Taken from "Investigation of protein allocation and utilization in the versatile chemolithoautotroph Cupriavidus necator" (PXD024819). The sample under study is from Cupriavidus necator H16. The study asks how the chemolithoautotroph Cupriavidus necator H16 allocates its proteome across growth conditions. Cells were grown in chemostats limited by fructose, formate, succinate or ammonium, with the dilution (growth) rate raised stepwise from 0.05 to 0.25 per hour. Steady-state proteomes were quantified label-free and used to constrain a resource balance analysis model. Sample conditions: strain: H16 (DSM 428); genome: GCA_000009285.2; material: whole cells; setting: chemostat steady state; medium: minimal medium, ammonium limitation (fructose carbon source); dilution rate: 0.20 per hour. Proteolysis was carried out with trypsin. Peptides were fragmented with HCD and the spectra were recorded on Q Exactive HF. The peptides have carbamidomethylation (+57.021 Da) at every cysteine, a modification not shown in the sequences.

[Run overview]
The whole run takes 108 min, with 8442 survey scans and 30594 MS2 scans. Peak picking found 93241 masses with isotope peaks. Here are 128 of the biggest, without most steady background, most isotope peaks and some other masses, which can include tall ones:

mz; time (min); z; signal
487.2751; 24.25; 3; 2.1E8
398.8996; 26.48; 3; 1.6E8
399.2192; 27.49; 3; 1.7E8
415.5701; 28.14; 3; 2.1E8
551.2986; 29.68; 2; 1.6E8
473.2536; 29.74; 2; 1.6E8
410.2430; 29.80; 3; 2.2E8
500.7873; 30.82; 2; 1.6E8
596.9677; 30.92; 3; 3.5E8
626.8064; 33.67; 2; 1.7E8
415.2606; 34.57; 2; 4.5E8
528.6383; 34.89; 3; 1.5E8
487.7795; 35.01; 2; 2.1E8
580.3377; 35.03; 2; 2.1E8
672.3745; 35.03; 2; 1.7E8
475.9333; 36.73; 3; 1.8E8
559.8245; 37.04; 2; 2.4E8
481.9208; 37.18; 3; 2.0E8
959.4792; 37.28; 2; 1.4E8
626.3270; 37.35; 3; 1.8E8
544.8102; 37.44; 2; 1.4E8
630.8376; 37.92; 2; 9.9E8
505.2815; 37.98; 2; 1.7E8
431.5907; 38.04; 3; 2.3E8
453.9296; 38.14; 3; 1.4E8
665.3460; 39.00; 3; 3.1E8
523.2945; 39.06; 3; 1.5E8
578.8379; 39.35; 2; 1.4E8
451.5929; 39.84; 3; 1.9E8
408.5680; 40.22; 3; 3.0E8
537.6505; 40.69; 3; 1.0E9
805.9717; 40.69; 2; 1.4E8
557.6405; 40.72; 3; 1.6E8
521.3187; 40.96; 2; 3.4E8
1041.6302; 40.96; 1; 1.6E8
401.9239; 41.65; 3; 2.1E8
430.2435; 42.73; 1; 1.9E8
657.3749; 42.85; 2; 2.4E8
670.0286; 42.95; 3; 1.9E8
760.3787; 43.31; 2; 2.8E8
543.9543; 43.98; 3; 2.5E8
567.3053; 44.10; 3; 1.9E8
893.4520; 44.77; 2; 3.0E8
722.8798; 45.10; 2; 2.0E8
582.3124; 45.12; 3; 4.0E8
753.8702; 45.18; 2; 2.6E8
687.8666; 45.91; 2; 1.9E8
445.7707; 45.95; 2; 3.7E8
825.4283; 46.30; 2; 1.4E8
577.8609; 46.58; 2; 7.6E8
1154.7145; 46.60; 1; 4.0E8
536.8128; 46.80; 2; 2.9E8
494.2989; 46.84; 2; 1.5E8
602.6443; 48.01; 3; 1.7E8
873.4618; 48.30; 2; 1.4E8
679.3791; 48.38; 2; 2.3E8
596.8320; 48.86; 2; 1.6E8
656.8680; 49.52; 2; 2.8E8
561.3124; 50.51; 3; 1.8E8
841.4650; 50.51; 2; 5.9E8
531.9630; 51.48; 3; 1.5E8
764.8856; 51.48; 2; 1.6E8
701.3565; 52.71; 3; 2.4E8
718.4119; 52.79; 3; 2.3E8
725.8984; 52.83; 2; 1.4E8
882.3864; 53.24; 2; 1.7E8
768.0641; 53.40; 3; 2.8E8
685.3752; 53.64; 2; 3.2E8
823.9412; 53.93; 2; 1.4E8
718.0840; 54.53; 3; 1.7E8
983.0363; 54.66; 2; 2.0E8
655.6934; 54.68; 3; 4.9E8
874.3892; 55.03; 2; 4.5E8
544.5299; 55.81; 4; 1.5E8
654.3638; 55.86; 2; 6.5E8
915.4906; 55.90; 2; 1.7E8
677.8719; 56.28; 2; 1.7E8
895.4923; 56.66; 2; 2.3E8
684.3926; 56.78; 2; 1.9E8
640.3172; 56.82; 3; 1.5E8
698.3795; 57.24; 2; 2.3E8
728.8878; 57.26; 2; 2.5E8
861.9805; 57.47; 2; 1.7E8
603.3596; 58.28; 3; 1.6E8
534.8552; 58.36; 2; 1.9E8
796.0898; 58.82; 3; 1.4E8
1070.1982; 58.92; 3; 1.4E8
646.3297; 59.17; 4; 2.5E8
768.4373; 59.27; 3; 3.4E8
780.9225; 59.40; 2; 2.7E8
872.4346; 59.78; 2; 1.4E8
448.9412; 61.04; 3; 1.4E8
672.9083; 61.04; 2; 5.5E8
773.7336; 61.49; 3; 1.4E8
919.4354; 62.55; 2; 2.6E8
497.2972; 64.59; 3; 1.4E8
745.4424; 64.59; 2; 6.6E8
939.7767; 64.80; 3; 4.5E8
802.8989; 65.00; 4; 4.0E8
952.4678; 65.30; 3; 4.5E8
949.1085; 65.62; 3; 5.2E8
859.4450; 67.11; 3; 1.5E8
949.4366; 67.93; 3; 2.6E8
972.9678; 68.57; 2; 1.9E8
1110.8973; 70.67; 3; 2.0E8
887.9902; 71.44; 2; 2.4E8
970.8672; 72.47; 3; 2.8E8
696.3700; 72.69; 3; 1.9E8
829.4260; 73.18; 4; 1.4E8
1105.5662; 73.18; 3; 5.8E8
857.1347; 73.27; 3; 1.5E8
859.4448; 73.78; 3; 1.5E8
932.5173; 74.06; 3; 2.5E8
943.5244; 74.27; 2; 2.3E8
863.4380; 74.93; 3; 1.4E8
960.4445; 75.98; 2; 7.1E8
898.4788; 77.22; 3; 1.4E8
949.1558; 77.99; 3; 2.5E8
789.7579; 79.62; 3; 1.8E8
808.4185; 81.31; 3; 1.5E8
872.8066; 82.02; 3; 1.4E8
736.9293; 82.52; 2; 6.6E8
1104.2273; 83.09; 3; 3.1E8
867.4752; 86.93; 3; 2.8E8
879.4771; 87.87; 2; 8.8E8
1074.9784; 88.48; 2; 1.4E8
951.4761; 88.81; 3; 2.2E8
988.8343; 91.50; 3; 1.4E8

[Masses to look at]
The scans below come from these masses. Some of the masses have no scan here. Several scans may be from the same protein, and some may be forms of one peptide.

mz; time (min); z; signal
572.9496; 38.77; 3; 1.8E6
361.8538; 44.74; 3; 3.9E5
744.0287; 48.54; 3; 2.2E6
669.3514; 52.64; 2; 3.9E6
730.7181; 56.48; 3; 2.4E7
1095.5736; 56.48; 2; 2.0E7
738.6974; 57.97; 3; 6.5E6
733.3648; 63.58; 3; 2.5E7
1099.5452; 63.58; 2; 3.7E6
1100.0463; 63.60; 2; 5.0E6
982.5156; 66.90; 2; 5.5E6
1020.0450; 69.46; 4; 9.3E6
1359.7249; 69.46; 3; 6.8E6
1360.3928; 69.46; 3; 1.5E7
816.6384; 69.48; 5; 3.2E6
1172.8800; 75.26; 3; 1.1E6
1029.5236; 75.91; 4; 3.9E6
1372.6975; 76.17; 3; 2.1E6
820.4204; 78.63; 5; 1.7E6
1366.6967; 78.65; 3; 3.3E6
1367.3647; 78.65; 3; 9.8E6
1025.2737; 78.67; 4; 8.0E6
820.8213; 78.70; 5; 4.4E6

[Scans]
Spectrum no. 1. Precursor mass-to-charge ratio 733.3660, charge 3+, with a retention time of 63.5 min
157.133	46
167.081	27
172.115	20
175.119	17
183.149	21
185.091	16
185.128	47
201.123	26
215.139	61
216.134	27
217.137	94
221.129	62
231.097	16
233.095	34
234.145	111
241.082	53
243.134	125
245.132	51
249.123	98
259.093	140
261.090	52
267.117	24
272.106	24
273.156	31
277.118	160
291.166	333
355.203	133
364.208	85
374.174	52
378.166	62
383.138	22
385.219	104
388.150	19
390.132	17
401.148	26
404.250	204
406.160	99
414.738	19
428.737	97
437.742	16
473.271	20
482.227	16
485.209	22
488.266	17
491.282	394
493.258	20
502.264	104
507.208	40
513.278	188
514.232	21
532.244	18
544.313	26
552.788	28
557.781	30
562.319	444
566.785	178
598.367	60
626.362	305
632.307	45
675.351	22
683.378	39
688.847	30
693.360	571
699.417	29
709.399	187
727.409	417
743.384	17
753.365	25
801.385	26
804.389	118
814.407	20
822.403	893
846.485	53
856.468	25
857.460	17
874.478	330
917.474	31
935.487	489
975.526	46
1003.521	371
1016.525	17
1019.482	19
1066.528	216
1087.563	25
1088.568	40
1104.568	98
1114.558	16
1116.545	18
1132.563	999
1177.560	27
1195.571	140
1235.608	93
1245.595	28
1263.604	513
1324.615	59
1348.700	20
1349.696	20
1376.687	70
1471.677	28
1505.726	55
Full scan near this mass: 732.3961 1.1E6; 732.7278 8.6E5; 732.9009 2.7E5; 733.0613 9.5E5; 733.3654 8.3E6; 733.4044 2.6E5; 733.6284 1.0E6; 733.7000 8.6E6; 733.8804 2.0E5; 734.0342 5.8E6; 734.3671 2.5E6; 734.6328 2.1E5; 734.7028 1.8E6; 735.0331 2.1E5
Peak annotations: 1132.563 is b9 | 822.403 is y8 | 693.360 is y7 | 1263.604 is b10 | 935.487 is y9 | 562.319 is y6 | 727.409 is b6 | 491.282 is y5 | 1003.521 is b8 | 291.166 is y3 | 874.478 is b7 | 626.362 is b5 | 1066.528 is y10 | 404.250 is y4 | 513.278 is b4 | 709.399 is b6-H2O | 566.785 is b9²⁺ | 277.118 is internal FE | 259.093 is internal EE | 1195.571 is y11 | 355.203 is b6-H2O²⁺ | 243.134 is internal LE | 804.389 is y8-H2O | 234.145 is y2 | 502.264 is b8²⁺ | 385.219 is b3 | 406.160 is internal FEE | 1104.568 is a9 | 249.123 is internal TF | 428.737 is b7-H2O²⁺ | 217.137 is internal ML-CO | 1235.608 is a10 | 364.208 is b6²⁺ | 1376.687 is b11 | 221.129 is internal TF-CO | 378.166 is internal TFE | 215.139 is internal IT | 598.367 is a5 | 1324.615 is y12 | 1505.726 is b12 | 241.082 is internal EE-H2O | 846.485 is a7 | 374.174 is internal EML | 261.090 is internal EM | 245.132 is internal ML | 975.526 is a8 | 632.307 is b10²⁺ | 507.208 is internal TFEE | 233.095 is internal EM-CO | 917.474 is y9-H2O | 273.156 is y3-H2O | 688.847 is b11²⁺ | 557.781 is b9-H2O²⁺ | 699.417 is a6 | 1471.677 is y13 | 1245.595 is b10-H2O | 216.134 is y2-H2O | 1177.560 is y11-H2O | 544.313 is y6-H2O | 201.123 is internal SL | 856.468 is b7-H2O | 753.365 is b12²⁺ | 675.351 is y7-H2O | 1349.696 is a11 isotope | 473.271 is y5-H2O | 493.258 is b8-H2O²⁺ | 1348.700 is a11 | 388.150 is internal FEE-H2O | 390.132 is internal EEM | 231.097 is internal EE-CO | 437.742 is b7²⁺ | 1114.558 is b9-H2O
Suggested sequence: RLDQITFEEMLEMASLGSK
Posterior probability: 0.99
Could also be: none close
From: Aspartokinase (lysC, Q0KCA5)

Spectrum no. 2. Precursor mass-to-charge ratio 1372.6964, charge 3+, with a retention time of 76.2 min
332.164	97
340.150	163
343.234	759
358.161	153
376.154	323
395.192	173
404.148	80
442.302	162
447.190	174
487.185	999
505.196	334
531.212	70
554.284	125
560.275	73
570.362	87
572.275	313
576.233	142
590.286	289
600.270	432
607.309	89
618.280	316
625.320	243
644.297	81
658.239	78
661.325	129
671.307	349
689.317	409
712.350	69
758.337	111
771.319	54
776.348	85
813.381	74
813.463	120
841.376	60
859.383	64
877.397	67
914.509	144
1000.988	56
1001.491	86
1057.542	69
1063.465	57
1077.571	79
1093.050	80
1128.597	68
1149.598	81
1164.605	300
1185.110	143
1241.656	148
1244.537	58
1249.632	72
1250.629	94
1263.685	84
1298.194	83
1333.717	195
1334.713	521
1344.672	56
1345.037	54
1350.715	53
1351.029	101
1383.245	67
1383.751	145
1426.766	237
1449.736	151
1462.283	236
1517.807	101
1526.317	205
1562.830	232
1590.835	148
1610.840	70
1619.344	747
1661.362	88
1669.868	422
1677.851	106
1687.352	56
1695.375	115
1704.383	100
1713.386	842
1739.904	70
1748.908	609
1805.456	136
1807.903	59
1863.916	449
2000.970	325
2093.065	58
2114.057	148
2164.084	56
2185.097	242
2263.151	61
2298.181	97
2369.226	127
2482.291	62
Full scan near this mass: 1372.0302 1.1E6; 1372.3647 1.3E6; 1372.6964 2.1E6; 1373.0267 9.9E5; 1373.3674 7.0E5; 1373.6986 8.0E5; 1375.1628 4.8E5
Peak annotations: 487.185 is b4-H2O | 1713.386 is y33²⁺ | 343.234 is y3 | 1619.344 is y31²⁺ | 1748.908 is y34²⁺ | 1334.713 is y12 | 1863.916 is y17 | 600.270 is b5-H2O | 1669.868 is y32²⁺ | 689.317 is b6 | 671.307 is b6-H2O | 505.196 is b4 | 2000.970 is y18 | 376.154 is internal LDM[+15.9949] | 618.280 is b5 | 1164.605 is y10 | 590.286 is a5 | 625.320 is b6-CH4SO | 2185.097 is y20 | 1426.766 is y27²⁺ | 1462.283 is y28²⁺ | 1562.830 is y14 | 1526.317 is y29²⁺ | 1333.717 is y25²⁺ | 447.190 is internal DM[+15.9949]LA | 340.150 is b3-H2O | 442.302 is y4 | 358.161 is b3 | 1449.736 is y13 | 1590.835 is y30²⁺ | 1241.656 is y23²⁺ | 2114.057 is y19 | 1383.751 is y26²⁺ isotope | 914.509 is y8 | 1185.110 is y22²⁺ | 1805.456 is y35²⁺ | 661.325 is a6 | 2369.226 is y22 | 554.284 is b5-CH4SO | 813.463 is y7 | 758.337 is b7-H2O | 1677.851 is y15 | 1517.807 is y29-NH3²⁺ | 1704.383 is y33-H2O²⁺ | 332.164 is internal M[+15.9949]LA | 2298.181 is y21 | 1661.362 is y32-NH3²⁺ | 570.362 is y5 | 1001.491 is y18²⁺ isotope | 776.348 is b7 | 1263.685 is y11 | 1298.194 is y24²⁺ | 1149.598 is y21²⁺ | 1093.050 is y20²⁺ | 1077.571 is y9 | 1739.904 is y34-H2O²⁺ | 1610.840 is y31-NH3²⁺ | 1057.542 is y19²⁺ | 712.350 is b7-CH4SO | 1383.245 is y26²⁺ | 877.397 is b8 | 859.383 is b8-H2O | 2482.291 is y23 | 1244.537 is b12-H2O | 1063.465 is b10 | 1000.988 is y18²⁺
Suggested sequence: ELDM[+15.9949]LASTGEQASVALLAIALHGEDIDAVSYTGWQVPVK isolated at M+2
Posterior probability: 0.99
Could also be: none close
From: Aspartokinase (lysC, Q0KCA5)

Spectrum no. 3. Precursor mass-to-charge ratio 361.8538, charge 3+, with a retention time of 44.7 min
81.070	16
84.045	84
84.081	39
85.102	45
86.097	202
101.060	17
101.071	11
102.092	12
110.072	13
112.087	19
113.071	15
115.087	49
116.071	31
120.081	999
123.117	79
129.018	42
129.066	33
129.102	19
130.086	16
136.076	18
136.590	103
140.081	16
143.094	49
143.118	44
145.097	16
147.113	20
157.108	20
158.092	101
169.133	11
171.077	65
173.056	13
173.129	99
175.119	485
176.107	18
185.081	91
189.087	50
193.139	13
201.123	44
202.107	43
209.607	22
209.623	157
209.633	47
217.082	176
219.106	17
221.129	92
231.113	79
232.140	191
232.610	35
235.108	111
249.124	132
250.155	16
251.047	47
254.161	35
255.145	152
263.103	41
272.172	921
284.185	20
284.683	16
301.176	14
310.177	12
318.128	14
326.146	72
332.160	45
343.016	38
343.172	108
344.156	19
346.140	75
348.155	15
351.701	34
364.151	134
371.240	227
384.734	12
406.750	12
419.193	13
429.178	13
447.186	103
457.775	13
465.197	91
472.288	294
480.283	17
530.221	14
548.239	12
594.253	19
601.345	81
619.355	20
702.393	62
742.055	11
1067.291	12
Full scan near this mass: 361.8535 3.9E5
Peak annotations: 120.081 is imm F | 272.172 is y2 | 175.119 is y1 | 472.288 is y4 | 371.240 is y3 | 217.082 is b2 | 255.145 is y2-NH3 | 364.151 is b3 | 249.124 is internal FT | 235.108 is internal DF-CO | 136.590 is y2²⁺ | 447.186 is b4-H2O | 158.092 is y1-NH3 | 173.129 is internal TV-CO | 221.129 is internal FT-CO | 465.197 is b4 | 601.345 is y5-H2O | 231.113 is internal FT-H2O | 346.140 is b3-H2O | 702.393 is y6-H2O | 189.087 is a2 | 201.123 is internal TV | 263.103 is internal DF | 254.161 is y2-H2O | 351.701 is y6-H2O²⁺ | 619.355 is y5 | 157.108 is y1-H2O | 112.087 is imm R-NH3 | 594.253 is b5-H2O | 301.176 is y5-H2O²⁺
Suggested sequence: TDFTFTVPR
Posterior probability: 0.99
Could also be: none close
From: Aspartokinase (lysC, Q0KCA5)

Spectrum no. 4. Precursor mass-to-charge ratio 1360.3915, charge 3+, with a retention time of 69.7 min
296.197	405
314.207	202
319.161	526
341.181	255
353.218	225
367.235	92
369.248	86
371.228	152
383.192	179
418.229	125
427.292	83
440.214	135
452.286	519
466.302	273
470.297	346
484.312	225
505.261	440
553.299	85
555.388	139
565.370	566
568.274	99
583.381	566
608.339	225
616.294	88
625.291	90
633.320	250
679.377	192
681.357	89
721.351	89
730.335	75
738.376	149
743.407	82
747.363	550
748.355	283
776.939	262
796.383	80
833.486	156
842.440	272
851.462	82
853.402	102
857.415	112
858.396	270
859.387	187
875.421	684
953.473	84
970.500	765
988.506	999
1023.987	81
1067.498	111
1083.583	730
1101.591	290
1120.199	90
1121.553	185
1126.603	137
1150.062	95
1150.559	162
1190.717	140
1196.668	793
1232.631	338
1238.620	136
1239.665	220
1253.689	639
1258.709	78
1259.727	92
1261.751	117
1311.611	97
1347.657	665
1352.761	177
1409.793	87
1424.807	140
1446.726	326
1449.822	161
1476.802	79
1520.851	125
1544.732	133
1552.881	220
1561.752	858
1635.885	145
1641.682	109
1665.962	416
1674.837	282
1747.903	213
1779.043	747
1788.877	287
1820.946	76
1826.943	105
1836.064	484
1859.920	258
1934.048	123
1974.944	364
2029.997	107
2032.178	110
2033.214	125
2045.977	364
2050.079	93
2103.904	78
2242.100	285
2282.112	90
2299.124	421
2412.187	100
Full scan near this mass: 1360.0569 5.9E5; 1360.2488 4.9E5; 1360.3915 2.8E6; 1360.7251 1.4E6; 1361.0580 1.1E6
Peak annotations: 988.506 is y9 | 1561.752 is y14 | 970.500 is y9-H2O | 1779.043 is b17 | 1083.583 is y10-H2O | 875.421 is y8 | 1347.657 is y12 | 583.381 is b6 | 565.370 is b6-H2O | 747.363 is y7 | 319.161 is y3 | 1836.064 is b18 | 505.261 is y5 | 2299.124 is y22 | 1665.962 is b16 | 296.197 is b3-H2O | 1974.944 is y18 | 2045.977 is y19 | 1232.631 is y11 | 1446.726 is y13 | 1101.591 is y10 | 1788.877 is y16 | 2242.100 is y21 | 1674.837 is y15 | 466.302 is b5-H2O | 858.396 is y8-NH3 | 776.939 is b15²⁺ | 1859.920 is y17 | 341.181 is internal PDK | 633.320 is y6 | 484.312 is b5 | 608.339 is internal PDKPGI | 1552.881 is b15 | 1747.903 is y33²⁺ | 314.207 is b3 | 1121.553 is y21²⁺ | 383.192 is internal PVAD | 1150.559 is y22²⁺ isotope | 833.486 is b16²⁺ | 371.228 is internal TVLG | 1424.807 is b14 | 1190.717 is b12 | 555.388 is a6 | 1544.732 is y14-NH3 | 418.229 is y4 | 1261.751 is b13 | 857.415 is y8-H2O | 2032.178 is b20 | 2412.187 is y23 | 568.274 is internal PVADAN | 1150.062 is y22²⁺ | 367.235 is internal LGVP | 2282.112 is y22-NH3 | 616.294 is y6-NH3 | 369.248 is internal VLGV | 427.292 is b4 | 1258.709 is b25²⁺ | 730.335 is y7-NH3
Suggested sequence: ITVLGVPDKPGIAYQILGPVADANIDVDMIIQNQSVDGK isolated at M+2
Posterior probability: 0.99
Could also be: none close
From: Aspartokinase (lysC, Q0KCA5)

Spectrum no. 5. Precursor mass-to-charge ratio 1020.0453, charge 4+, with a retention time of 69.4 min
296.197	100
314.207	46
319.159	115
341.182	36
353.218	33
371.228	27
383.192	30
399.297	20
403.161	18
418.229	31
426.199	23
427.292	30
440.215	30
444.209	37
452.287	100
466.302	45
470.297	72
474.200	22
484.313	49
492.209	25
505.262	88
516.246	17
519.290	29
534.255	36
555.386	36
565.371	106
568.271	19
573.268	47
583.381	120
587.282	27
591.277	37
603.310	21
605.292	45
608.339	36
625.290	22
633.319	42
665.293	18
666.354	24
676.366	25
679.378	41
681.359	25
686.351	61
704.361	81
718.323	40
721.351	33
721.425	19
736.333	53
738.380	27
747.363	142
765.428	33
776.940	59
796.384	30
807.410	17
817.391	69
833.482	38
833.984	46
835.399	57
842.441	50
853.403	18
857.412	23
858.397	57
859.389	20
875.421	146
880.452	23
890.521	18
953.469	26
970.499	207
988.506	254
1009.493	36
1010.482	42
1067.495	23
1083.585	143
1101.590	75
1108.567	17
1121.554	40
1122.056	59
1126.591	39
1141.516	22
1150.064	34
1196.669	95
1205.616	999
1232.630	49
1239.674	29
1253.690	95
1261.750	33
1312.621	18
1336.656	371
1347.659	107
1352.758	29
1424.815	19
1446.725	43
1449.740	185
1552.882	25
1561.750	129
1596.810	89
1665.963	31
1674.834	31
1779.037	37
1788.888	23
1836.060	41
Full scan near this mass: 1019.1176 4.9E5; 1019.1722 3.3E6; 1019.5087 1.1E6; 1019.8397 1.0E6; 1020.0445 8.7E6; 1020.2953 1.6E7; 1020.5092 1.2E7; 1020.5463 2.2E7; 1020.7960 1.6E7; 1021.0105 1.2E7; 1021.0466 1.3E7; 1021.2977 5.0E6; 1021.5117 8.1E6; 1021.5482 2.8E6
Peak annotations: 988.506 is y9 | 970.499 is y9-H2O | 875.421 is y8 | 1083.585 is y10-H2O | 747.363 is y7 | 1561.750 is y14 | 583.381 is b6 | 319.159 is y3 | 1347.659 is y12 | 565.371 is b6-H2O | 296.197 is b3-H2O | 505.262 is y5 | 1101.590 is y10 | 1122.056 is y21²⁺ isotope | 776.940 is b15²⁺ | 858.397 is y8-NH3 | 1232.630 is y11 | 484.313 is b5 | 314.207 is b3 | 833.984 is b16²⁺ isotope | 466.302 is b5-H2O | 1446.725 is y13 | 633.319 is y6 | 1836.060 is b18 | 1121.554 is y21²⁺ | 833.482 is b16²⁺ | 1779.037 is b17 | 341.182 is internal PDK | 555.386 is a6 | 608.339 is internal PDKPGI | 1150.064 is y22²⁺ | 1261.750 is b13 | 418.229 is y4 | 1665.963 is b16 | 1674.834 is y15 | 427.292 is b4 | 383.192 is internal PVAD | 371.228 is internal TVLG | 1552.882 is b15 | 1788.888 is y16 | 857.412 is y8-H2O | 399.297 is a4 | 1424.815 is b14 | 568.271 is internal PVADAN
Suggested sequence: ITVLGVPDKPGIAYQILGPVADANIDVDMIIQNQSVDGK
Posterior probability: 0.99
Could also be: none close
From: Aspartokinase (lysC, Q0KCA5)

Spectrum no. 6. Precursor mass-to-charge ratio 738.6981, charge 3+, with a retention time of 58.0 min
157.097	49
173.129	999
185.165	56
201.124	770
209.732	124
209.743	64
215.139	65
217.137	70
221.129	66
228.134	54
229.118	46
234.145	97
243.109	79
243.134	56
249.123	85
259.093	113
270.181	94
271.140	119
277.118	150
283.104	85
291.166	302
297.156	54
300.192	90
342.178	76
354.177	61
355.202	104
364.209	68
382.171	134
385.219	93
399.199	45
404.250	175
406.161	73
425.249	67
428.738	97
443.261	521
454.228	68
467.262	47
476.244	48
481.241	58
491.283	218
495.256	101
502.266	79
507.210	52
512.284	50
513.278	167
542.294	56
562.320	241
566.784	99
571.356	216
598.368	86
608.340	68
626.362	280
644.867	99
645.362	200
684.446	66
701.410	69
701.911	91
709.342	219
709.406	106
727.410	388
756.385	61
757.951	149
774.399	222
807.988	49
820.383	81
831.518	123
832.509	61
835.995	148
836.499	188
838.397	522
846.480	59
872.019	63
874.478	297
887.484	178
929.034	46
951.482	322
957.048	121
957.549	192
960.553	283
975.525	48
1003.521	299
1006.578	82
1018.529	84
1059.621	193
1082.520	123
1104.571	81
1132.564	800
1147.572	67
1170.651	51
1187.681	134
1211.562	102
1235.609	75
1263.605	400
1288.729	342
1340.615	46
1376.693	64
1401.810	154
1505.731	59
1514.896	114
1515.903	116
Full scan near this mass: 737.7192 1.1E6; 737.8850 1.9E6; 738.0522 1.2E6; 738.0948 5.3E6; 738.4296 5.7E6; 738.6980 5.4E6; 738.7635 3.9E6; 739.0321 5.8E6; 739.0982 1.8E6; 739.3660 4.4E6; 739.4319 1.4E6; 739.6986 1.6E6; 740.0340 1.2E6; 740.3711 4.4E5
Compared with scan 1, this peptide measures about 16.00 Da heavier. The peaks in common include that scan's b10, b11, b12, y2, y3, y4, y5 and y6. Moved by the same mass: scan 1's y8 to 838.397, y9 to 951.482, y10 to 1082.520, y11 to 1211.562, y12 to 1340.615.
Peak annotations: 1132.564 is b9 | 838.397 is y8 | 1263.605 is b10 | 727.410 is b6 | 951.482 is y9 | 291.166 is y3 | 1003.521 is b8 | 874.478 is b7 | 626.362 is b5 | 562.320 is y6 | 774.399 is y8-CH4SO | 491.283 is y5 | 887.484 is y9-CH4SO | 404.250 is y4 | 513.278 is b4 | 1082.520 is y10 | 709.406 is b6-H2O | 355.202 is b6-H2O²⁺ | 1211.562 is y11 | 566.784 is b9²⁺ | 428.738 is b7-H2O²⁺ | 234.145 is y2 | 385.219 is b3 | 598.368 is a5 | 1018.529 is y10-CH4SO | 820.383 is y8-H2O | 1104.571 is a9 | 502.266 is b8²⁺ | 1235.609 is a10 | 406.161 is internal FEE | 364.209 is b6²⁺ | 1147.572 is y11-CH4SO | 1376.693 is b11 | 846.480 is a7 | 1505.731 is b12 | 507.210 is internal TFEE | 975.525 is a8 | 476.244 is y9²⁺ | 1340.615 is y12
Suggested sequence: RLDQITFEEMLEM[+15.9949]ASLGSK
Posterior probability: 0.99
Could also be: none close
From: Aspartokinase (lysC, Q0KCA5)
Probable co-eluting peptide: SLVGNAGVLLTQVEFLKPGAAK [z=3] - 201.124 is b2 | 300.192 is b3 | 443.261 is y5 | 542.294 is b6 | 571.356 is y6 | 960.553 is y9 | 1059.621 is y10 | 1187.681 is y11 | 1288.729 is y12 | 1401.810 is y13 | 1514.896 is y14

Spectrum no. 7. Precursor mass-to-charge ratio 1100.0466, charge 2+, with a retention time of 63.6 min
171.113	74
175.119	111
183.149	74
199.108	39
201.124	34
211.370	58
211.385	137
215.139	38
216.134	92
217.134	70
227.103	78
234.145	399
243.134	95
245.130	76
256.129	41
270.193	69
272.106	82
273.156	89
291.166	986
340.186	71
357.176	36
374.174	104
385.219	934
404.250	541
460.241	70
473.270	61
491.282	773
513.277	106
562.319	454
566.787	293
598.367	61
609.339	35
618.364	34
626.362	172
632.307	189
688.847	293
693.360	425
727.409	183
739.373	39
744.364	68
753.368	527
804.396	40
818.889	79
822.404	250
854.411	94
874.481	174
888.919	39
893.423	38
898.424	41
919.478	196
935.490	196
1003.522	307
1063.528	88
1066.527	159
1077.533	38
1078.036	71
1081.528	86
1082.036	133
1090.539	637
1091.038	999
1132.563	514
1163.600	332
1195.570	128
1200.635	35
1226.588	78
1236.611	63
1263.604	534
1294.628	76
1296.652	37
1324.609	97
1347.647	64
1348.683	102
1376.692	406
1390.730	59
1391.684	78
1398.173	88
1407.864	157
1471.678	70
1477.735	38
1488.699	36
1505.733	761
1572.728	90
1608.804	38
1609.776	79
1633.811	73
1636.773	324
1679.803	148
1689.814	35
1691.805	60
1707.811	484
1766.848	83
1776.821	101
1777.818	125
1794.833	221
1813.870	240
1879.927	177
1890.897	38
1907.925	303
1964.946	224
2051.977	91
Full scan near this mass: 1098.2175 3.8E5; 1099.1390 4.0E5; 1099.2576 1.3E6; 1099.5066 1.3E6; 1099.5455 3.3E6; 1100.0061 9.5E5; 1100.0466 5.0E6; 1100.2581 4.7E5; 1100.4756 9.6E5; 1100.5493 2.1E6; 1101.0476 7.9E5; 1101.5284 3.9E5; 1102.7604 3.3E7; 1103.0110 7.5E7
Peak annotations: 1091.038 is precursor-NH3²⁺ | 291.166 is y3 | 385.219 is b3 | 491.282 is y5 | 1505.733 is b12 | 1090.539 is precursor-H2O²⁺ | 404.250 is y4 | 1263.604 is b10 | 753.368 is b12²⁺ | 1132.563 is b9 | 1707.811 is b14 | 562.319 is y6 | 693.360 is y7 | 1376.692 is b11 | 234.145 is y2 | 1636.773 is b13 | 1003.522 is b8 | 1907.925 is b16 | 688.847 is b11²⁺ | 566.787 is b9²⁺ | 822.404 is y8 | 1813.870 is y16 | 1964.946 is b17 | 1794.833 is b15 | 935.490 is y9 | 632.307 is b10²⁺ | 727.409 is b6 | 1879.927 is a16 | 874.481 is b7 | 626.362 is b5 | 1066.527 is y10 | 1679.803 is a14 | 1195.570 is y11 | 1777.818 is b15-NH3 | 513.277 is b4 | 374.174 is internal EML | 1776.821 is b15-H2O | 1324.609 is y12 | 243.134 is internal LE | 854.411 is b14²⁺ | 216.134 is y2-H2O | 2051.977 is b18 | 1572.728 is y14 | 273.156 is y3-H2O | 1766.848 is a15 | 818.889 is b13²⁺ | 245.130 is internal ML | 171.113 is internal LG | 1471.678 is y13 | 270.193 is b2 | 744.364 is b12-H2O²⁺ | 473.270 is y5-H2O | 598.367 is a5 | 804.396 is y8-H2O | 888.919 is b15-H2O²⁺ | 1477.735 is a12 | 1890.897 is b16-NH3 | 215.139 is internal IT | 357.176 is internal LDQ | 1488.699 is b12-NH3 | 609.339 is b5-NH3 | 201.124 is internal SL
Suggested sequence: RLDQITFEEMLEMASLGSK isolated at M+1
Posterior probability: 0.99
Could also be: none close
From: Aspartokinase (lysC, Q0KCA5)

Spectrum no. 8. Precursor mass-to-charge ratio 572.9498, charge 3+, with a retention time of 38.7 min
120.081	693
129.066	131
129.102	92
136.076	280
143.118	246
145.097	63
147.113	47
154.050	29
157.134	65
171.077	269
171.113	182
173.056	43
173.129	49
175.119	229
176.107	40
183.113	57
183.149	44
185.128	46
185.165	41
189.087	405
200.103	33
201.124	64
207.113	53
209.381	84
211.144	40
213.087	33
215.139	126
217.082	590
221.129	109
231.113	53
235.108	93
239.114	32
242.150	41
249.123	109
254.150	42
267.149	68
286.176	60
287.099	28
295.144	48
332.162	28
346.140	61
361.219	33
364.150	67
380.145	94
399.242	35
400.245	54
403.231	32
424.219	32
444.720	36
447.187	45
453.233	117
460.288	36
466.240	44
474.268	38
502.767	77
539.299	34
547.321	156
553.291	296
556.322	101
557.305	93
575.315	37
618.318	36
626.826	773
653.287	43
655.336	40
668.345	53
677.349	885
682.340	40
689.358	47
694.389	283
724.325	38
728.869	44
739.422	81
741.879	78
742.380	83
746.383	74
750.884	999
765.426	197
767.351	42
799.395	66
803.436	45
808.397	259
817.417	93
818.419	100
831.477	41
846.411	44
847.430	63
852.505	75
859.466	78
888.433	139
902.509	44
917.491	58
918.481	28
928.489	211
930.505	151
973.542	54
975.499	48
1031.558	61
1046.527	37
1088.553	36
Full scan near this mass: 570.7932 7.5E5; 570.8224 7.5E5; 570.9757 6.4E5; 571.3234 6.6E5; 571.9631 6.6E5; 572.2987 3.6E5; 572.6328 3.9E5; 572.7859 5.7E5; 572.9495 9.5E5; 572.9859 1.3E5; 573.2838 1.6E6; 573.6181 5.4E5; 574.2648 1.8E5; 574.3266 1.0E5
Against scan 3, the neutral mass is about 633.29 Da heavier. The peaks in common include scan 3's b2, b3 and y1. Shifted by that mass, divided by the ion's charge: that scan's y2²⁺ to 453.233 (y7²⁺ here).
Peak annotations: 750.884 is y12²⁺ | 677.349 is y11²⁺ | 626.826 is y10²⁺ | 120.081 is imm F | 217.082 is b2 | 189.087 is a2 | 553.291 is y9²⁺ | 136.076 is imm Y | 175.119 is y1 | 888.433 is y7-NH3 | 453.233 is y7²⁺ | 221.129 is internal FT-CO | 249.123 is internal FT | 742.380 is y12-H2O²⁺ isotope | 741.879 is y12-H2O²⁺ | 502.767 is y8²⁺ | 364.150 is b3 | 799.395 is y13-H2O²⁺ | 201.124 is internal TV | 346.140 is b3-H2O | 183.113 is internal TV-H2O | 668.345 is y11-H2O²⁺ | 231.113 is internal FT-H2O | 173.129 is internal TV-CO | 447.187 is b4-H2O | 466.240 is y3 | 444.720 is y7-NH3²⁺ | 618.318 is y10-NH3²⁺ | 1088.553 is y9-NH3
Suggested sequence: TDFTFTVPRGEYQR
Posterior probability: 0.99
Could also be: none close
From: Aspartokinase (lysC, Q0KCA5)
Probable co-eluting peptide: SEYAFSVSVR [z=2] - 361.219 is y3 | 380.145 is b3 | 460.288 is y4 | 547.321 is y5 | 694.389 is y6 | 765.426 is y7 | 928.489 is y8

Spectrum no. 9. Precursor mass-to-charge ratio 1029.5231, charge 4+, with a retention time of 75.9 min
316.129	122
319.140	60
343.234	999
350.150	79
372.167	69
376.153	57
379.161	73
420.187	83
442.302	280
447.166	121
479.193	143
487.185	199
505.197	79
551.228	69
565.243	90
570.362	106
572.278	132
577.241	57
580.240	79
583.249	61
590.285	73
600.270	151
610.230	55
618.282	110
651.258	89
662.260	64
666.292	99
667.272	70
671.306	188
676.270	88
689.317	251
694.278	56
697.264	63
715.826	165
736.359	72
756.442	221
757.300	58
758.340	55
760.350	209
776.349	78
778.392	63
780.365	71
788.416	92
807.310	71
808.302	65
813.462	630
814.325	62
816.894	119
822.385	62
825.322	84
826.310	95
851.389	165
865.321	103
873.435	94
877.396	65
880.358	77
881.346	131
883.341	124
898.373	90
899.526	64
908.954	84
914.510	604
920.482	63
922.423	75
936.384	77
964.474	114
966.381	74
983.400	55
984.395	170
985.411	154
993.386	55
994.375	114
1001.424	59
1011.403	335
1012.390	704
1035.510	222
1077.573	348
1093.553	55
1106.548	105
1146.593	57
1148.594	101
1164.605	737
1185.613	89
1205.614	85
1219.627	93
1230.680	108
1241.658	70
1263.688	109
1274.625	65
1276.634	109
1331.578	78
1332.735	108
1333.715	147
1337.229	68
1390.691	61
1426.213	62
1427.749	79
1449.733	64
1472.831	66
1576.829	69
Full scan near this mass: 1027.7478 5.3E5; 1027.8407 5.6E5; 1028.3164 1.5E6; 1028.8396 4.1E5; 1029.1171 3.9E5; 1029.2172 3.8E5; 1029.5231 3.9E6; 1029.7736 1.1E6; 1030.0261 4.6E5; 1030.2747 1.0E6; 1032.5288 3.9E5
Peak annotations: 343.234 is y3 | 1164.605 is y10 | 813.462 is y7 | 914.510 is y8 | 1077.573 is y9 | 442.302 is y4 | 689.317 is b6 | 756.442 is y6 | 487.185 is b4-H2O | 671.306 is b6-H2O | 600.270 is b5-H2O | 1333.715 is y25²⁺ | 618.282 is b5 | 1276.634 is b25²⁺ | 570.362 is y5 | 505.197 is b4 | 1331.578 is b13-H2O | 776.349 is b7 | 590.285 is a5 | 1241.658 is y23²⁺ | 372.167 is internal GWQ | 877.396 is b8 | 1449.733 is y13 | 1426.213 is b28²⁺ | 1390.691 is b27²⁺ | 1146.593 is y10-H2O | 376.153 is internal LDM[+15.9949] | 758.340 is b7-H2O
Suggested sequence: ELDM[+15.9949]LASTGEQASVALLAIALHGEDIDAVSYTGWQVPVK isolated at M+1
Posterior probability: 0.99
Could also be: none close
From: Aspartokinase (lysC, Q0KCA5)

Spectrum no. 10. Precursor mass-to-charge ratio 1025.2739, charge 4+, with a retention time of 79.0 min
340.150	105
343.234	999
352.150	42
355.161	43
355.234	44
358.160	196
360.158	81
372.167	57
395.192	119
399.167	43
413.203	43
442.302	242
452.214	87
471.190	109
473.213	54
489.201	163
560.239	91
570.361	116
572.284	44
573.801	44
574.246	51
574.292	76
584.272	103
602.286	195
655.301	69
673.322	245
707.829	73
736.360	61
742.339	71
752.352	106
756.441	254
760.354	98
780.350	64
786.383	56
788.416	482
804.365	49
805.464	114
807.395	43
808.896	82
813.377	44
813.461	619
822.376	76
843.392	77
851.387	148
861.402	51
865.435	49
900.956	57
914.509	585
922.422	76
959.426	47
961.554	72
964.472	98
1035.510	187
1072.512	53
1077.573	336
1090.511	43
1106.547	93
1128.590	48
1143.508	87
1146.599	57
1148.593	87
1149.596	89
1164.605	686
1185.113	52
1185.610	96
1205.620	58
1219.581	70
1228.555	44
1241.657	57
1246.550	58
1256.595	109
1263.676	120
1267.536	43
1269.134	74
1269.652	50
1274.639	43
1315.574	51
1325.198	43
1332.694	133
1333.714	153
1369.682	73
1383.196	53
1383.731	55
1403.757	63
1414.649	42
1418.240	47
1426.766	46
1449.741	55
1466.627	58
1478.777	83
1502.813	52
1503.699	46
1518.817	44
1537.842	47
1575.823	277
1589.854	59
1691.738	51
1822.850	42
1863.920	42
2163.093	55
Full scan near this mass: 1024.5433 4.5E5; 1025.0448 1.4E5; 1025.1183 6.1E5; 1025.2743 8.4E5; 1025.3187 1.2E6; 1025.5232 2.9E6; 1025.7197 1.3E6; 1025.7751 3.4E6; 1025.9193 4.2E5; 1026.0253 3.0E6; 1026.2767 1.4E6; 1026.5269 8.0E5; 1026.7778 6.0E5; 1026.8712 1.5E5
Peak annotations: 343.234 is y3 | 1164.605 is y10 | 813.461 is y7 | 914.509 is y8 | 1077.573 is y9 | 756.441 is y6 | 673.322 is b6 | 442.302 is y4 | 358.160 is b3 | 602.286 is b5 | 489.201 is b4 | 1333.714 is y25²⁺ | 1263.676 is y11 | 570.361 is y5 | 471.190 is b4-H2O | 340.150 is b3-H2O | 584.272 is b5-H2O | 760.354 is b7 | 1185.610 is y22²⁺ isotope | 1149.596 is y21²⁺ | 360.158 is internal LDM | 843.392 is b8-H2O | 574.292 is y10-NH3²⁺ | 742.339 is b7-H2O | 372.167 is internal GWQ | 1146.599 is b23²⁺ | 1241.657 is y23²⁺ | 1449.741 is y13 | 473.213 is internal TGWQ | 1185.113 is y22²⁺ | 1315.574 is b13-H2O | 861.402 is b8 | 1418.240 is y27-NH3²⁺ | 1426.766 is y27²⁺ | 1503.699 is b15 | 1228.555 is b12-H2O | 573.801 is y10-H2O²⁺ | 1414.649 is b14-H2O | 352.150 is internal SYT | 1863.920 is y17
Suggested sequence: ELDMLASTGEQASVALLAIALHGEDIDAVSYTGWQVPVK
Posterior probability: 0.99
Could also be: none close
From: Aspartokinase (lysC, Q0KCA5)

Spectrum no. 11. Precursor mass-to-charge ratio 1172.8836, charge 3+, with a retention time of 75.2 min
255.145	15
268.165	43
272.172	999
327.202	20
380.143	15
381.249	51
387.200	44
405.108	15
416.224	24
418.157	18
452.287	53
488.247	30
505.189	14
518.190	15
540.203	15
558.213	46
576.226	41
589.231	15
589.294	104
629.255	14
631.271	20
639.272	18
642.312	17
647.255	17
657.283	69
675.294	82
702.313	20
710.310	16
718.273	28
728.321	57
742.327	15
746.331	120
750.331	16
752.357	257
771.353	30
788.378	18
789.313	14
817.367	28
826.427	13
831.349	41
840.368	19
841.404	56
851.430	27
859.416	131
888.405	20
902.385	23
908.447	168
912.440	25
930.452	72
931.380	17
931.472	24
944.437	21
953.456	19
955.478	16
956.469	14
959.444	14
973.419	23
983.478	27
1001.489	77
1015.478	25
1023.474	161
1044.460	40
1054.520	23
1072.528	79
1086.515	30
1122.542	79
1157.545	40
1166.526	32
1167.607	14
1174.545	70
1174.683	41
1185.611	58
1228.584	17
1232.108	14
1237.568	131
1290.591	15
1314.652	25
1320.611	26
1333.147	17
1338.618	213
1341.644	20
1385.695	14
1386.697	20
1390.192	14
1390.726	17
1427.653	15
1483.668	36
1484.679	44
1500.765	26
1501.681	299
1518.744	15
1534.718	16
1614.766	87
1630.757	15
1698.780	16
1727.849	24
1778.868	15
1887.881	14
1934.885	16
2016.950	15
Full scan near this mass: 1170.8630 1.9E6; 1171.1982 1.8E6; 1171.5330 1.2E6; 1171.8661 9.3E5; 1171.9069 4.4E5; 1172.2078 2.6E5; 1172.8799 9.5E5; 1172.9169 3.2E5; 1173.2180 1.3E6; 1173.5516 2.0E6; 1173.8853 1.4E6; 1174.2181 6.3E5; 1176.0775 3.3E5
Peak annotations: 272.172 is y2 | 1501.681 is y13 | 752.357 is y6 | 1338.618 is y12 | 908.447 is y8 | 1023.474 is y9 | 859.416 is b10 | 1237.568 is y11 | 746.331 is b9 | 589.294 is y5 | 1614.766 is y14 | 675.294 is b8 | 1122.542 is y10 | 1072.528 is b13 | 1001.489 is b12 | 930.452 is b11 | 657.283 is b8-H2O | 1185.611 is b14 | 728.321 is b9-H2O | 841.404 is b10-H2O | 558.213 is b7-H2O | 1484.679 is y13-H2O isotope | 387.200 is y3 | 576.226 is b7 | 1483.668 is y13-H2O | 1166.526 is y20²⁺ | 488.247 is y4 | 983.478 is b12-H2O | 851.430 is y7 | 1320.611 is y12-H2O | 912.440 is b11-H2O | 1314.652 is b15 | 1727.849 is y15 | 1054.520 is b13-H2O | 944.437 is y16²⁺ | 1386.697 is b16 isotope | 327.202 is internal AIAA | 418.157 is b5 | 255.145 is y2-NH3 | 518.190 is internal DECL | 380.143 is internal YTD | 405.108 is internal DEC | 1887.881 is y16 | 1167.607 is b14-H2O | 505.189 is b6 | 1385.695 is b16
Suggested sequence: GGSDTSAVAIAAAIEADECLIYTDVDGVYTTDPR
Posterior probability: 0.99
Could also be: none close
From: Aspartokinase (lysC, Q0KCA5)

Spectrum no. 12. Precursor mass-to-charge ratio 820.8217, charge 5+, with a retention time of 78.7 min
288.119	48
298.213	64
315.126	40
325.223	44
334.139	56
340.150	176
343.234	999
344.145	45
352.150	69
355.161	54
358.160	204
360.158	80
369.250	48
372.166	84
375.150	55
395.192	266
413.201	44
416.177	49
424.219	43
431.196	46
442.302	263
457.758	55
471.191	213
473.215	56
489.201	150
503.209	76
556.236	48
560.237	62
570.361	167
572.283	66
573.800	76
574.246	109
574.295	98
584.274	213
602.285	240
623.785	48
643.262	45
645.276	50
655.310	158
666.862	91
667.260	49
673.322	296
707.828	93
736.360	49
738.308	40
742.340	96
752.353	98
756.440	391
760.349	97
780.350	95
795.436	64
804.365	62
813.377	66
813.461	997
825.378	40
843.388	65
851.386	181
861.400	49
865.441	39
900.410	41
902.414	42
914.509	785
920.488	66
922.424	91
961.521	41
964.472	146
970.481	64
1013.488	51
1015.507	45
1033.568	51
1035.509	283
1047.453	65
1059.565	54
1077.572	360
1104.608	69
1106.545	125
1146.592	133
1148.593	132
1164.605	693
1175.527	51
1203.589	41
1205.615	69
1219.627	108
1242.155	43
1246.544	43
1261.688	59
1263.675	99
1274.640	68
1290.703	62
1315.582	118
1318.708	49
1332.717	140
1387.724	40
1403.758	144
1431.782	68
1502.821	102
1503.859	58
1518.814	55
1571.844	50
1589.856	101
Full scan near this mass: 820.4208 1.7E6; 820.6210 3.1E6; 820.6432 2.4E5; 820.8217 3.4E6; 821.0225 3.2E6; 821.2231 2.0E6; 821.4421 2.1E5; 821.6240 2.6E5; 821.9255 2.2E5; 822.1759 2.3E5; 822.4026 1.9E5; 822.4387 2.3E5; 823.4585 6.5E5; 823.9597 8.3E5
Peak annotations: 343.234 is y3 | 813.461 is y7 | 914.509 is y8 | 1164.605 is y10 | 756.440 is y6 | 1077.572 is y9 | 673.322 is b6 | 442.302 is y4 | 602.285 is b5 | 584.274 is b5-H2O | 471.191 is b4-H2O | 358.160 is b3 | 340.150 is b3-H2O | 570.361 is y5 | 655.310 is b6-H2O | 489.201 is b4 | 1146.592 is b23²⁺ | 1315.582 is b13-H2O | 1263.675 is y11 | 574.295 is y10-NH3²⁺ | 760.349 is b7 | 742.340 is b7-H2O | 372.166 is internal GWQ | 360.158 is internal LDM | 573.800 is y10-H2O²⁺ | 352.150 is internal SYT | 843.388 is b8-H2O | 298.213 is internal ALL | 473.215 is internal TGWQ | 334.139 is internal SYT-H2O | 457.758 is y8²⁺ | 375.150 is internal STGE | 1059.565 is y9-H2O | 1175.527 is b11 | 416.177 is internal TGEQ | 861.400 is b8 | 369.250 is internal ALLA | 288.119 is internal TGE | 431.196 is internal DMLA | 344.145 is internal DID | 325.223 is y3-H2O | 900.410 is b9-H2O
Suggested sequence: ELDMLASTGEQASVALLAIALHGEDIDAVSYTGWQVPVK isolated at M+2
Posterior probability: 0.99
Could also be: none close
From: Aspartokinase (lysC, Q0KCA5)

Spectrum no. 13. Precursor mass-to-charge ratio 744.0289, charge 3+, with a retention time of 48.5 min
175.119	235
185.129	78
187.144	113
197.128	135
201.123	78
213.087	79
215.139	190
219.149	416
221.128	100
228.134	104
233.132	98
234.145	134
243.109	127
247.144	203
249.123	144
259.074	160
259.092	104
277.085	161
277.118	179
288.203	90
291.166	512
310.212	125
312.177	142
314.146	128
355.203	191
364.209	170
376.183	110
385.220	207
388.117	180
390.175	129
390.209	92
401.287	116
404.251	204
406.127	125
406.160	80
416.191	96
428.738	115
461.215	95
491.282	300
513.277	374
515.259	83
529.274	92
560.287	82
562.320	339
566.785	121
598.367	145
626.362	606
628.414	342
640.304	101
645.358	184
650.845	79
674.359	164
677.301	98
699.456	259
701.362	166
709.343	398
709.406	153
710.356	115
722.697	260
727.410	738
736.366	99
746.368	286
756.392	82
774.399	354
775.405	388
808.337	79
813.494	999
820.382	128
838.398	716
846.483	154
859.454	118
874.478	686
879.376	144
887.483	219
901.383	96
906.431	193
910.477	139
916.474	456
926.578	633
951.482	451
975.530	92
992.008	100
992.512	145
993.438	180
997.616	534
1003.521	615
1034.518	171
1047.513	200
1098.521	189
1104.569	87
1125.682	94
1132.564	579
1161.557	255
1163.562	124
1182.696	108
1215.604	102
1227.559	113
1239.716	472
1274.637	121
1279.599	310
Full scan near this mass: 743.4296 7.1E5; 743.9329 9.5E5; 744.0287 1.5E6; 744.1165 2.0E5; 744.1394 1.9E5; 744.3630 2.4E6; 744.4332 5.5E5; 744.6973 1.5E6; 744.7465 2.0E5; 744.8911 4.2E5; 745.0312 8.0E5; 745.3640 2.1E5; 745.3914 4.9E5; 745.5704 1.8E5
Against scan 6, this peptide measures about 15.99 Da heavier. The peaks in common include that scan's b9²⁺, y2, y3, y4, y5, y6, y8 and y9. Shifted by that mass: scan 6's b10 to 1279.599, y10 to 1098.521, y11 to 1227.559.
Peak annotations: 727.410 is b6 | 838.398 is y8 | 874.478 is b7 | 1003.521 is b8 | 626.362 is b5 | 1132.564 is b9 | 291.166 is y3 | 951.482 is y9 | 513.277 is b4 | 774.399 is y8-CH4SO | 562.320 is y6 | 1279.599 is b10 | 491.282 is y5 | 722.697 is precursor-CH4SO³⁺ | 887.483 is y9-CH4SO | 385.220 is b3 | 404.251 is y4 | 355.203 is b6-H2O²⁺ | 1098.521 is y10 | 645.358 is y7-CH4SO | 388.117 is internal EEM[+15.9949]-H2O | 1034.518 is y10-CH4SO | 364.209 is b6²⁺ | 846.483 is a7 | 709.406 is b6-H2O | 598.367 is a5 | 234.145 is y2 | 820.382 is y8-H2O | 406.127 is internal EEM[+15.9949] | 1163.562 is y11-CH4SO | 566.785 is b9²⁺ | 428.738 is b7-H2O²⁺ | 1227.559 is y11 | 1215.604 is b10-CH4SO | 640.304 is b10²⁺ | 975.530 is a8 | 1104.569 is a9 | 406.160 is internal FEE
Suggested sequence: RLDQITFEEM[+15.9949]LEM[+15.9949]ASLGSK
Posterior probability: 0.99
Could also be: none close
From: Aspartokinase (lysC, Q0KCA5)
Probable co-eluting peptide: VFGGQAINAGGIIIR [z=2] - 175.119 is y1 | 247.144 is b2 | 288.203 is y2 | 401.287 is y3 | 628.414 is y6 | 699.456 is y7 | 813.494 is y8 | 926.578 is y9 | 997.616 is y10 | 1125.682 is y11 | 1182.696 is y12 | 1239.716 is y13

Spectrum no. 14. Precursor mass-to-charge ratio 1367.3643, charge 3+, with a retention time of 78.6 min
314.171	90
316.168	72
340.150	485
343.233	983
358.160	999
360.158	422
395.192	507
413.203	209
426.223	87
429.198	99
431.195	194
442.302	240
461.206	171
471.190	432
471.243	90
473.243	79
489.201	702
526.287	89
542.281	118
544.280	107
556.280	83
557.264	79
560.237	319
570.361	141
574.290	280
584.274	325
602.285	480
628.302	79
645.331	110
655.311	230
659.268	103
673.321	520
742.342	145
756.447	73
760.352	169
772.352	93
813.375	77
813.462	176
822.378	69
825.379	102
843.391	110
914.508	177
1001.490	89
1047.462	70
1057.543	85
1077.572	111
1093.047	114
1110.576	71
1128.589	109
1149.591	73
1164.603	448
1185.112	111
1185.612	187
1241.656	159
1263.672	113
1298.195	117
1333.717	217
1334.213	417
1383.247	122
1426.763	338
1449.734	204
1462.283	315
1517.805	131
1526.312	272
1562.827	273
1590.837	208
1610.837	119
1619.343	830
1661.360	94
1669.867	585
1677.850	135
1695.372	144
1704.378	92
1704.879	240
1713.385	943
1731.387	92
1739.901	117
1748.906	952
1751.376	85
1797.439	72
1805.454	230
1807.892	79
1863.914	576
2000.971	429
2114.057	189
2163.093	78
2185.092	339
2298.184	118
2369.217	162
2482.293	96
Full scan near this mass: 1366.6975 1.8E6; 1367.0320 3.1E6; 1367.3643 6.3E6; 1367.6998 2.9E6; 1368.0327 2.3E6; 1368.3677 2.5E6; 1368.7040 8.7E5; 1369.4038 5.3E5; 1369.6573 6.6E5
Peak annotations: 358.160 is b3 | 343.233 is y3 | 1748.906 is y34²⁺ | 1713.385 is y33²⁺ | 1619.343 is y31²⁺ | 489.201 is b4 | 1669.867 is y32²⁺ | 1863.914 is y17 | 673.321 is b6 | 340.150 is b3-H2O | 602.285 is b5 | 1164.603 is y10 | 471.190 is b4-H2O | 2000.971 is y18 | 360.158 is internal LDM | 1334.213 is y25²⁺ isotope | 2185.092 is y20 | 1426.763 is y27²⁺ | 584.274 is b5-H2O | 1462.283 is y28²⁺ | 574.290 is y10-NH3²⁺ | 1562.827 is y14 | 1526.312 is y29²⁺ | 442.302 is y4 | 1704.879 is y33-NH3²⁺ | 655.311 is b6-H2O | 1805.454 is y35²⁺ | 1333.717 is y25²⁺ | 1590.837 is y30²⁺ | 1449.734 is y13 | 431.195 is internal DMLA | 2114.057 is y19 | 1185.612 is y22²⁺ isotope | 914.508 is y8 | 813.462 is y7 | 461.206 is a4 | 760.352 is b7 | 2369.217 is y22 | 1241.656 is y23²⁺ | 742.342 is b7-H2O | 570.361 is y5 | 1677.850 is y15 | 1517.805 is y29-NH3²⁺ | 1383.247 is y26²⁺ | 1610.837 is y31-NH3²⁺ | 2298.184 is y21 | 1298.195 is y24²⁺ | 1739.901 is y34-H2O²⁺ | 1093.047 is y20²⁺ | 1263.672 is y11 | 1185.112 is y22²⁺ | 1077.572 is y9 | 843.391 is b8-H2O | 645.331 is a6 | 2482.293 is y23 | 1661.360 is y32-NH3²⁺ | 1704.378 is y33-H2O²⁺ | 473.243 is internal LDML | 1149.591 is y21²⁺ | 756.447 is y6 | 316.168 is internal MLA | 1047.462 is b10
Suggested sequence: ELDMLASTGEQASVALLAIALHGEDIDAVSYTGWQVPVK isolated at M+2
Posterior probability: 0.99
Could also be: none close
From: Aspartokinase (lysC, Q0KCA5)

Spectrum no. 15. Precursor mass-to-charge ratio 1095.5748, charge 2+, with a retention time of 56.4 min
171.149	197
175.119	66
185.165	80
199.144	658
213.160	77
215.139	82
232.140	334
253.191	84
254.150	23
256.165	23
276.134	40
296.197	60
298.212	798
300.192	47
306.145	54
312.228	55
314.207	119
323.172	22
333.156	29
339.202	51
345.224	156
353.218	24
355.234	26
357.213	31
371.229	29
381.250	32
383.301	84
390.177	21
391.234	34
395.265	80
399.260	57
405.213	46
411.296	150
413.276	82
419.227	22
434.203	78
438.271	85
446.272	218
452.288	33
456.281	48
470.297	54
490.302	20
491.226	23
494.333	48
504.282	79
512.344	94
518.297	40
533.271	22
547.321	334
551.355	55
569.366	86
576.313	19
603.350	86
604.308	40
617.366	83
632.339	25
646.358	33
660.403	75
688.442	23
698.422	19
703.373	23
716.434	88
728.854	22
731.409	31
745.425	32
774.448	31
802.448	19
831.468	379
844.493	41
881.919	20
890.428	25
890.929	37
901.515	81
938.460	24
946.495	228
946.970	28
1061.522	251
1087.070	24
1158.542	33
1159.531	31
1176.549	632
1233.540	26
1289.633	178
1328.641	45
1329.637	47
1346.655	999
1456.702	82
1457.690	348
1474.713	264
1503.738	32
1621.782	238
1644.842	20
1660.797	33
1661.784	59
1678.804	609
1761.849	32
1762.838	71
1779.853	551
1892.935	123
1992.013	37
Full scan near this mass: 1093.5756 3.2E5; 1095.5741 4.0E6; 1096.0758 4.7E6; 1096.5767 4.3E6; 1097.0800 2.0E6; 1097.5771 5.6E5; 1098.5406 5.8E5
Peak annotations: 1346.655 is y13 | 298.212 is b3 | 199.144 is b2 | 1176.549 is y11 | 1678.804 is y16 | 1779.853 is y17 | 831.468 is y8 | 1457.690 is y14-NH3 | 232.140 is y2 | 547.321 is y5 | 1474.713 is y14 | 1061.522 is y10 | 1621.782 is y15 | 946.495 is y9 | 446.272 is y4 | 171.149 is a2 | 1289.633 is y12 | 345.224 is y3 | 411.296 is b4 | 1892.935 is y18 | 314.207 is internal VIT | 512.344 is b5 | 716.434 is b7 | 569.366 is b6 | 383.301 is a4 | 215.139 is internal IT | 413.276 is internal VVIT | 1456.702 is y14-H2O | 901.515 is b9 | 185.165 is internal VI-CO | 434.203 is internal TGFQ | 213.160 is internal VI | 660.403 is y6 | 1762.838 is y17-NH3 | 175.119 is y1 | 296.197 is internal VIT-H2O | 1661.784 is y16-NH3 | 551.355 is b6-H2O | 312.228 is internal VVI | 306.145 is internal TGF | 494.333 is b5-H2O | 1329.637 is y13-NH3 | 1328.641 is y13-H2O | 844.493 is b8 | 276.134 is internal FQ | 890.929 is y17²⁺ isotope | 1992.013 is y19 | 1660.797 is y16-H2O | 1158.542 is y11-H2O | 1761.849 is y17-H2O | 1159.531 is y11-NH3 | 774.448 is y7 | 371.229 is internal VITG | 333.156 is internal GFQ | 946.970 is y18²⁺ | 890.428 is y17²⁺ | 938.460 is y18-NH3²⁺ | 1087.070 is precursor-NH3²⁺ | 688.442 is a7 | 728.854 is y14-H2O²⁺ | 419.227 is internal ITGF | 390.177 is internal GFQG | 881.919 is y17-NH3²⁺ | 698.422 is b7-H2O
Suggested sequence: VVVITGFQGIDDDGNITTLGR
Posterior probability: 0.99
Could also be: none close
From: Aspartokinase (lysC, Q0KCA5)

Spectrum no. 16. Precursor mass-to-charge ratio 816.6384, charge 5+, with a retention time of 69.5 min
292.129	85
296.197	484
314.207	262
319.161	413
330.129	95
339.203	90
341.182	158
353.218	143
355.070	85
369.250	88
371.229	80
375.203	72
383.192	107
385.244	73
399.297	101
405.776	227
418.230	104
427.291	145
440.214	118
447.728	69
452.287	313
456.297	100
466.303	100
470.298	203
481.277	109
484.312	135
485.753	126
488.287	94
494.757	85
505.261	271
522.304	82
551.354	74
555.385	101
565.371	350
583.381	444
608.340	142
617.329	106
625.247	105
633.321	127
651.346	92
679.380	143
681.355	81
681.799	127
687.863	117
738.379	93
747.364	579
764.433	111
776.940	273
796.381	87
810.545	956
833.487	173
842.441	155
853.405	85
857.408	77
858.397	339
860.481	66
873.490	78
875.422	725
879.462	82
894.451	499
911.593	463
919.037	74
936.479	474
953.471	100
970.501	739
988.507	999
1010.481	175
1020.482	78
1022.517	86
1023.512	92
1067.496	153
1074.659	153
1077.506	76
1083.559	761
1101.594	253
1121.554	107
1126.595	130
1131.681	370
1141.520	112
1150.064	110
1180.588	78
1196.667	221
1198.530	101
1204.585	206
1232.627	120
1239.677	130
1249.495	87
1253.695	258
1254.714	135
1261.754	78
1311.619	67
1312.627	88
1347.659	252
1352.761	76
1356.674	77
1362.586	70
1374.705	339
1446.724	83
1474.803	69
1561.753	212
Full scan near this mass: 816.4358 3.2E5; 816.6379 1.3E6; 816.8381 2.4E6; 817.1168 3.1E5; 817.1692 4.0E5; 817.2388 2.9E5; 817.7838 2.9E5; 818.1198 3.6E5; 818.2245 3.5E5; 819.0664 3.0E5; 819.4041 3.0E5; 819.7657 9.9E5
Peak annotations: 988.507 is y9 | 970.501 is y9-H2O | 875.422 is y8 | 747.364 is y7 | 296.197 is b3-H2O | 583.381 is b6 | 319.161 is y3 | 565.371 is b6-H2O | 858.397 is y8-NH3 | 776.940 is b15²⁺ | 505.261 is y5 | 314.207 is b3 | 1101.594 is y10 | 1347.659 is y12 | 1561.753 is y14 | 833.487 is b16²⁺ | 341.182 is internal PDK | 427.291 is b4 | 608.340 is internal PDKPGI | 484.312 is b5 | 633.321 is y6 | 485.753 is y9-H2O²⁺ | 1232.627 is y11 | 1150.064 is y22²⁺ | 1121.554 is y21²⁺ | 383.192 is internal PVAD | 418.230 is y4 | 399.297 is a4 | 555.385 is a6 | 466.303 is b5-H2O | 330.129 is internal DVD | 339.203 is internal PGIA | 369.250 is internal VLGV | 292.129 is internal YQ | 494.757 is y9²⁺ | 1446.724 is y13 | 371.229 is internal TVLG | 1261.754 is b13 | 857.408 is y8-H2O
Suggested sequence: ITVLGVPDKPGIAYQILGPVADANIDVDMIIQNQSVDGK isolated at M+2
Posterior probability: 0.99
Could also be: none close
From: Aspartokinase (lysC, Q0KCA5)

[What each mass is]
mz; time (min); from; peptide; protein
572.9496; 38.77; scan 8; TDFTFTVPRGEYQR; lysC
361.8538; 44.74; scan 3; TDFTFTVPR; lysC
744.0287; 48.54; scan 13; RLDQITFEEM[+15.9949]LEM[+15.9949]ASLGSK; lysC
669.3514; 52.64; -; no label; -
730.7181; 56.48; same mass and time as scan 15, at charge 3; VVVITGFQGIDDDGNITTLGR; lysC
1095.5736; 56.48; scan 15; VVVITGFQGIDDDGNITTLGR; lysC
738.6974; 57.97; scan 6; RLDQITFEEMLEM[+15.9949]ASLGSK; lysC
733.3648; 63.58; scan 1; RLDQITFEEMLEMASLGSK; lysC
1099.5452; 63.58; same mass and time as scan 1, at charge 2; RLDQITFEEMLEMASLGSK; lysC
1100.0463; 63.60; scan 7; RLDQITFEEMLEMASLGSK isolated at M+1; lysC
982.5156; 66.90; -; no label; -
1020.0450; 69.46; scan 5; ITVLGVPDKPGIAYQILGPVADANIDVDMIIQNQSVDGK; lysC
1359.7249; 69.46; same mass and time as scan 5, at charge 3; ITVLGVPDKPGIAYQILGPVADANIDVDMIIQNQSVDGK; lysC
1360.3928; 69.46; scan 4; ITVLGVPDKPGIAYQILGPVADANIDVDMIIQNQSVDGK isolated at M+2; lysC
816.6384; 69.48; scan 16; ITVLGVPDKPGIAYQILGPVADANIDVDMIIQNQSVDGK isolated at M+2; lysC
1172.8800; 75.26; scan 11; GGSDTSAVAIAAAIEADECLIYTDVDGVYTTDPR; lysC
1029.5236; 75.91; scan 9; ELDM[+15.9949]LASTGEQASVALLAIALHGEDIDAVSYTGWQVPVK isolated at M+1; lysC
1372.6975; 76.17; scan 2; ELDM[+15.9949]LASTGEQASVALLAIALHGEDIDAVSYTGWQVPVK isolated at M+2; lysC
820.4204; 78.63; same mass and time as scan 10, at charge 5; ELDMLASTGEQASVALLAIALHGEDIDAVSYTGWQVPVK; lysC
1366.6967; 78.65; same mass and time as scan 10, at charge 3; ELDMLASTGEQASVALLAIALHGEDIDAVSYTGWQVPVK; lysC
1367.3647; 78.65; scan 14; ELDMLASTGEQASVALLAIALHGEDIDAVSYTGWQVPVK isolated at M+2; lysC
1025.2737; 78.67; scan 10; ELDMLASTGEQASVALLAIALHGEDIDAVSYTGWQVPVK; lysC
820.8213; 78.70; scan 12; ELDMLASTGEQASVALLAIALHGEDIDAVSYTGWQVPVK isolated at M+2; lysC

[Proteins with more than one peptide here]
- Scans 1, 2, 3, 4, 5, 6, 7, 8, 9, 10, 11, 12, 13, 14, 15 and 16: 7 peptides of Aspartokinase (lysC, Q0KCA5). These scans cover residues 65-103, 130-184, 191-209 and 274-326 of its 416 residues.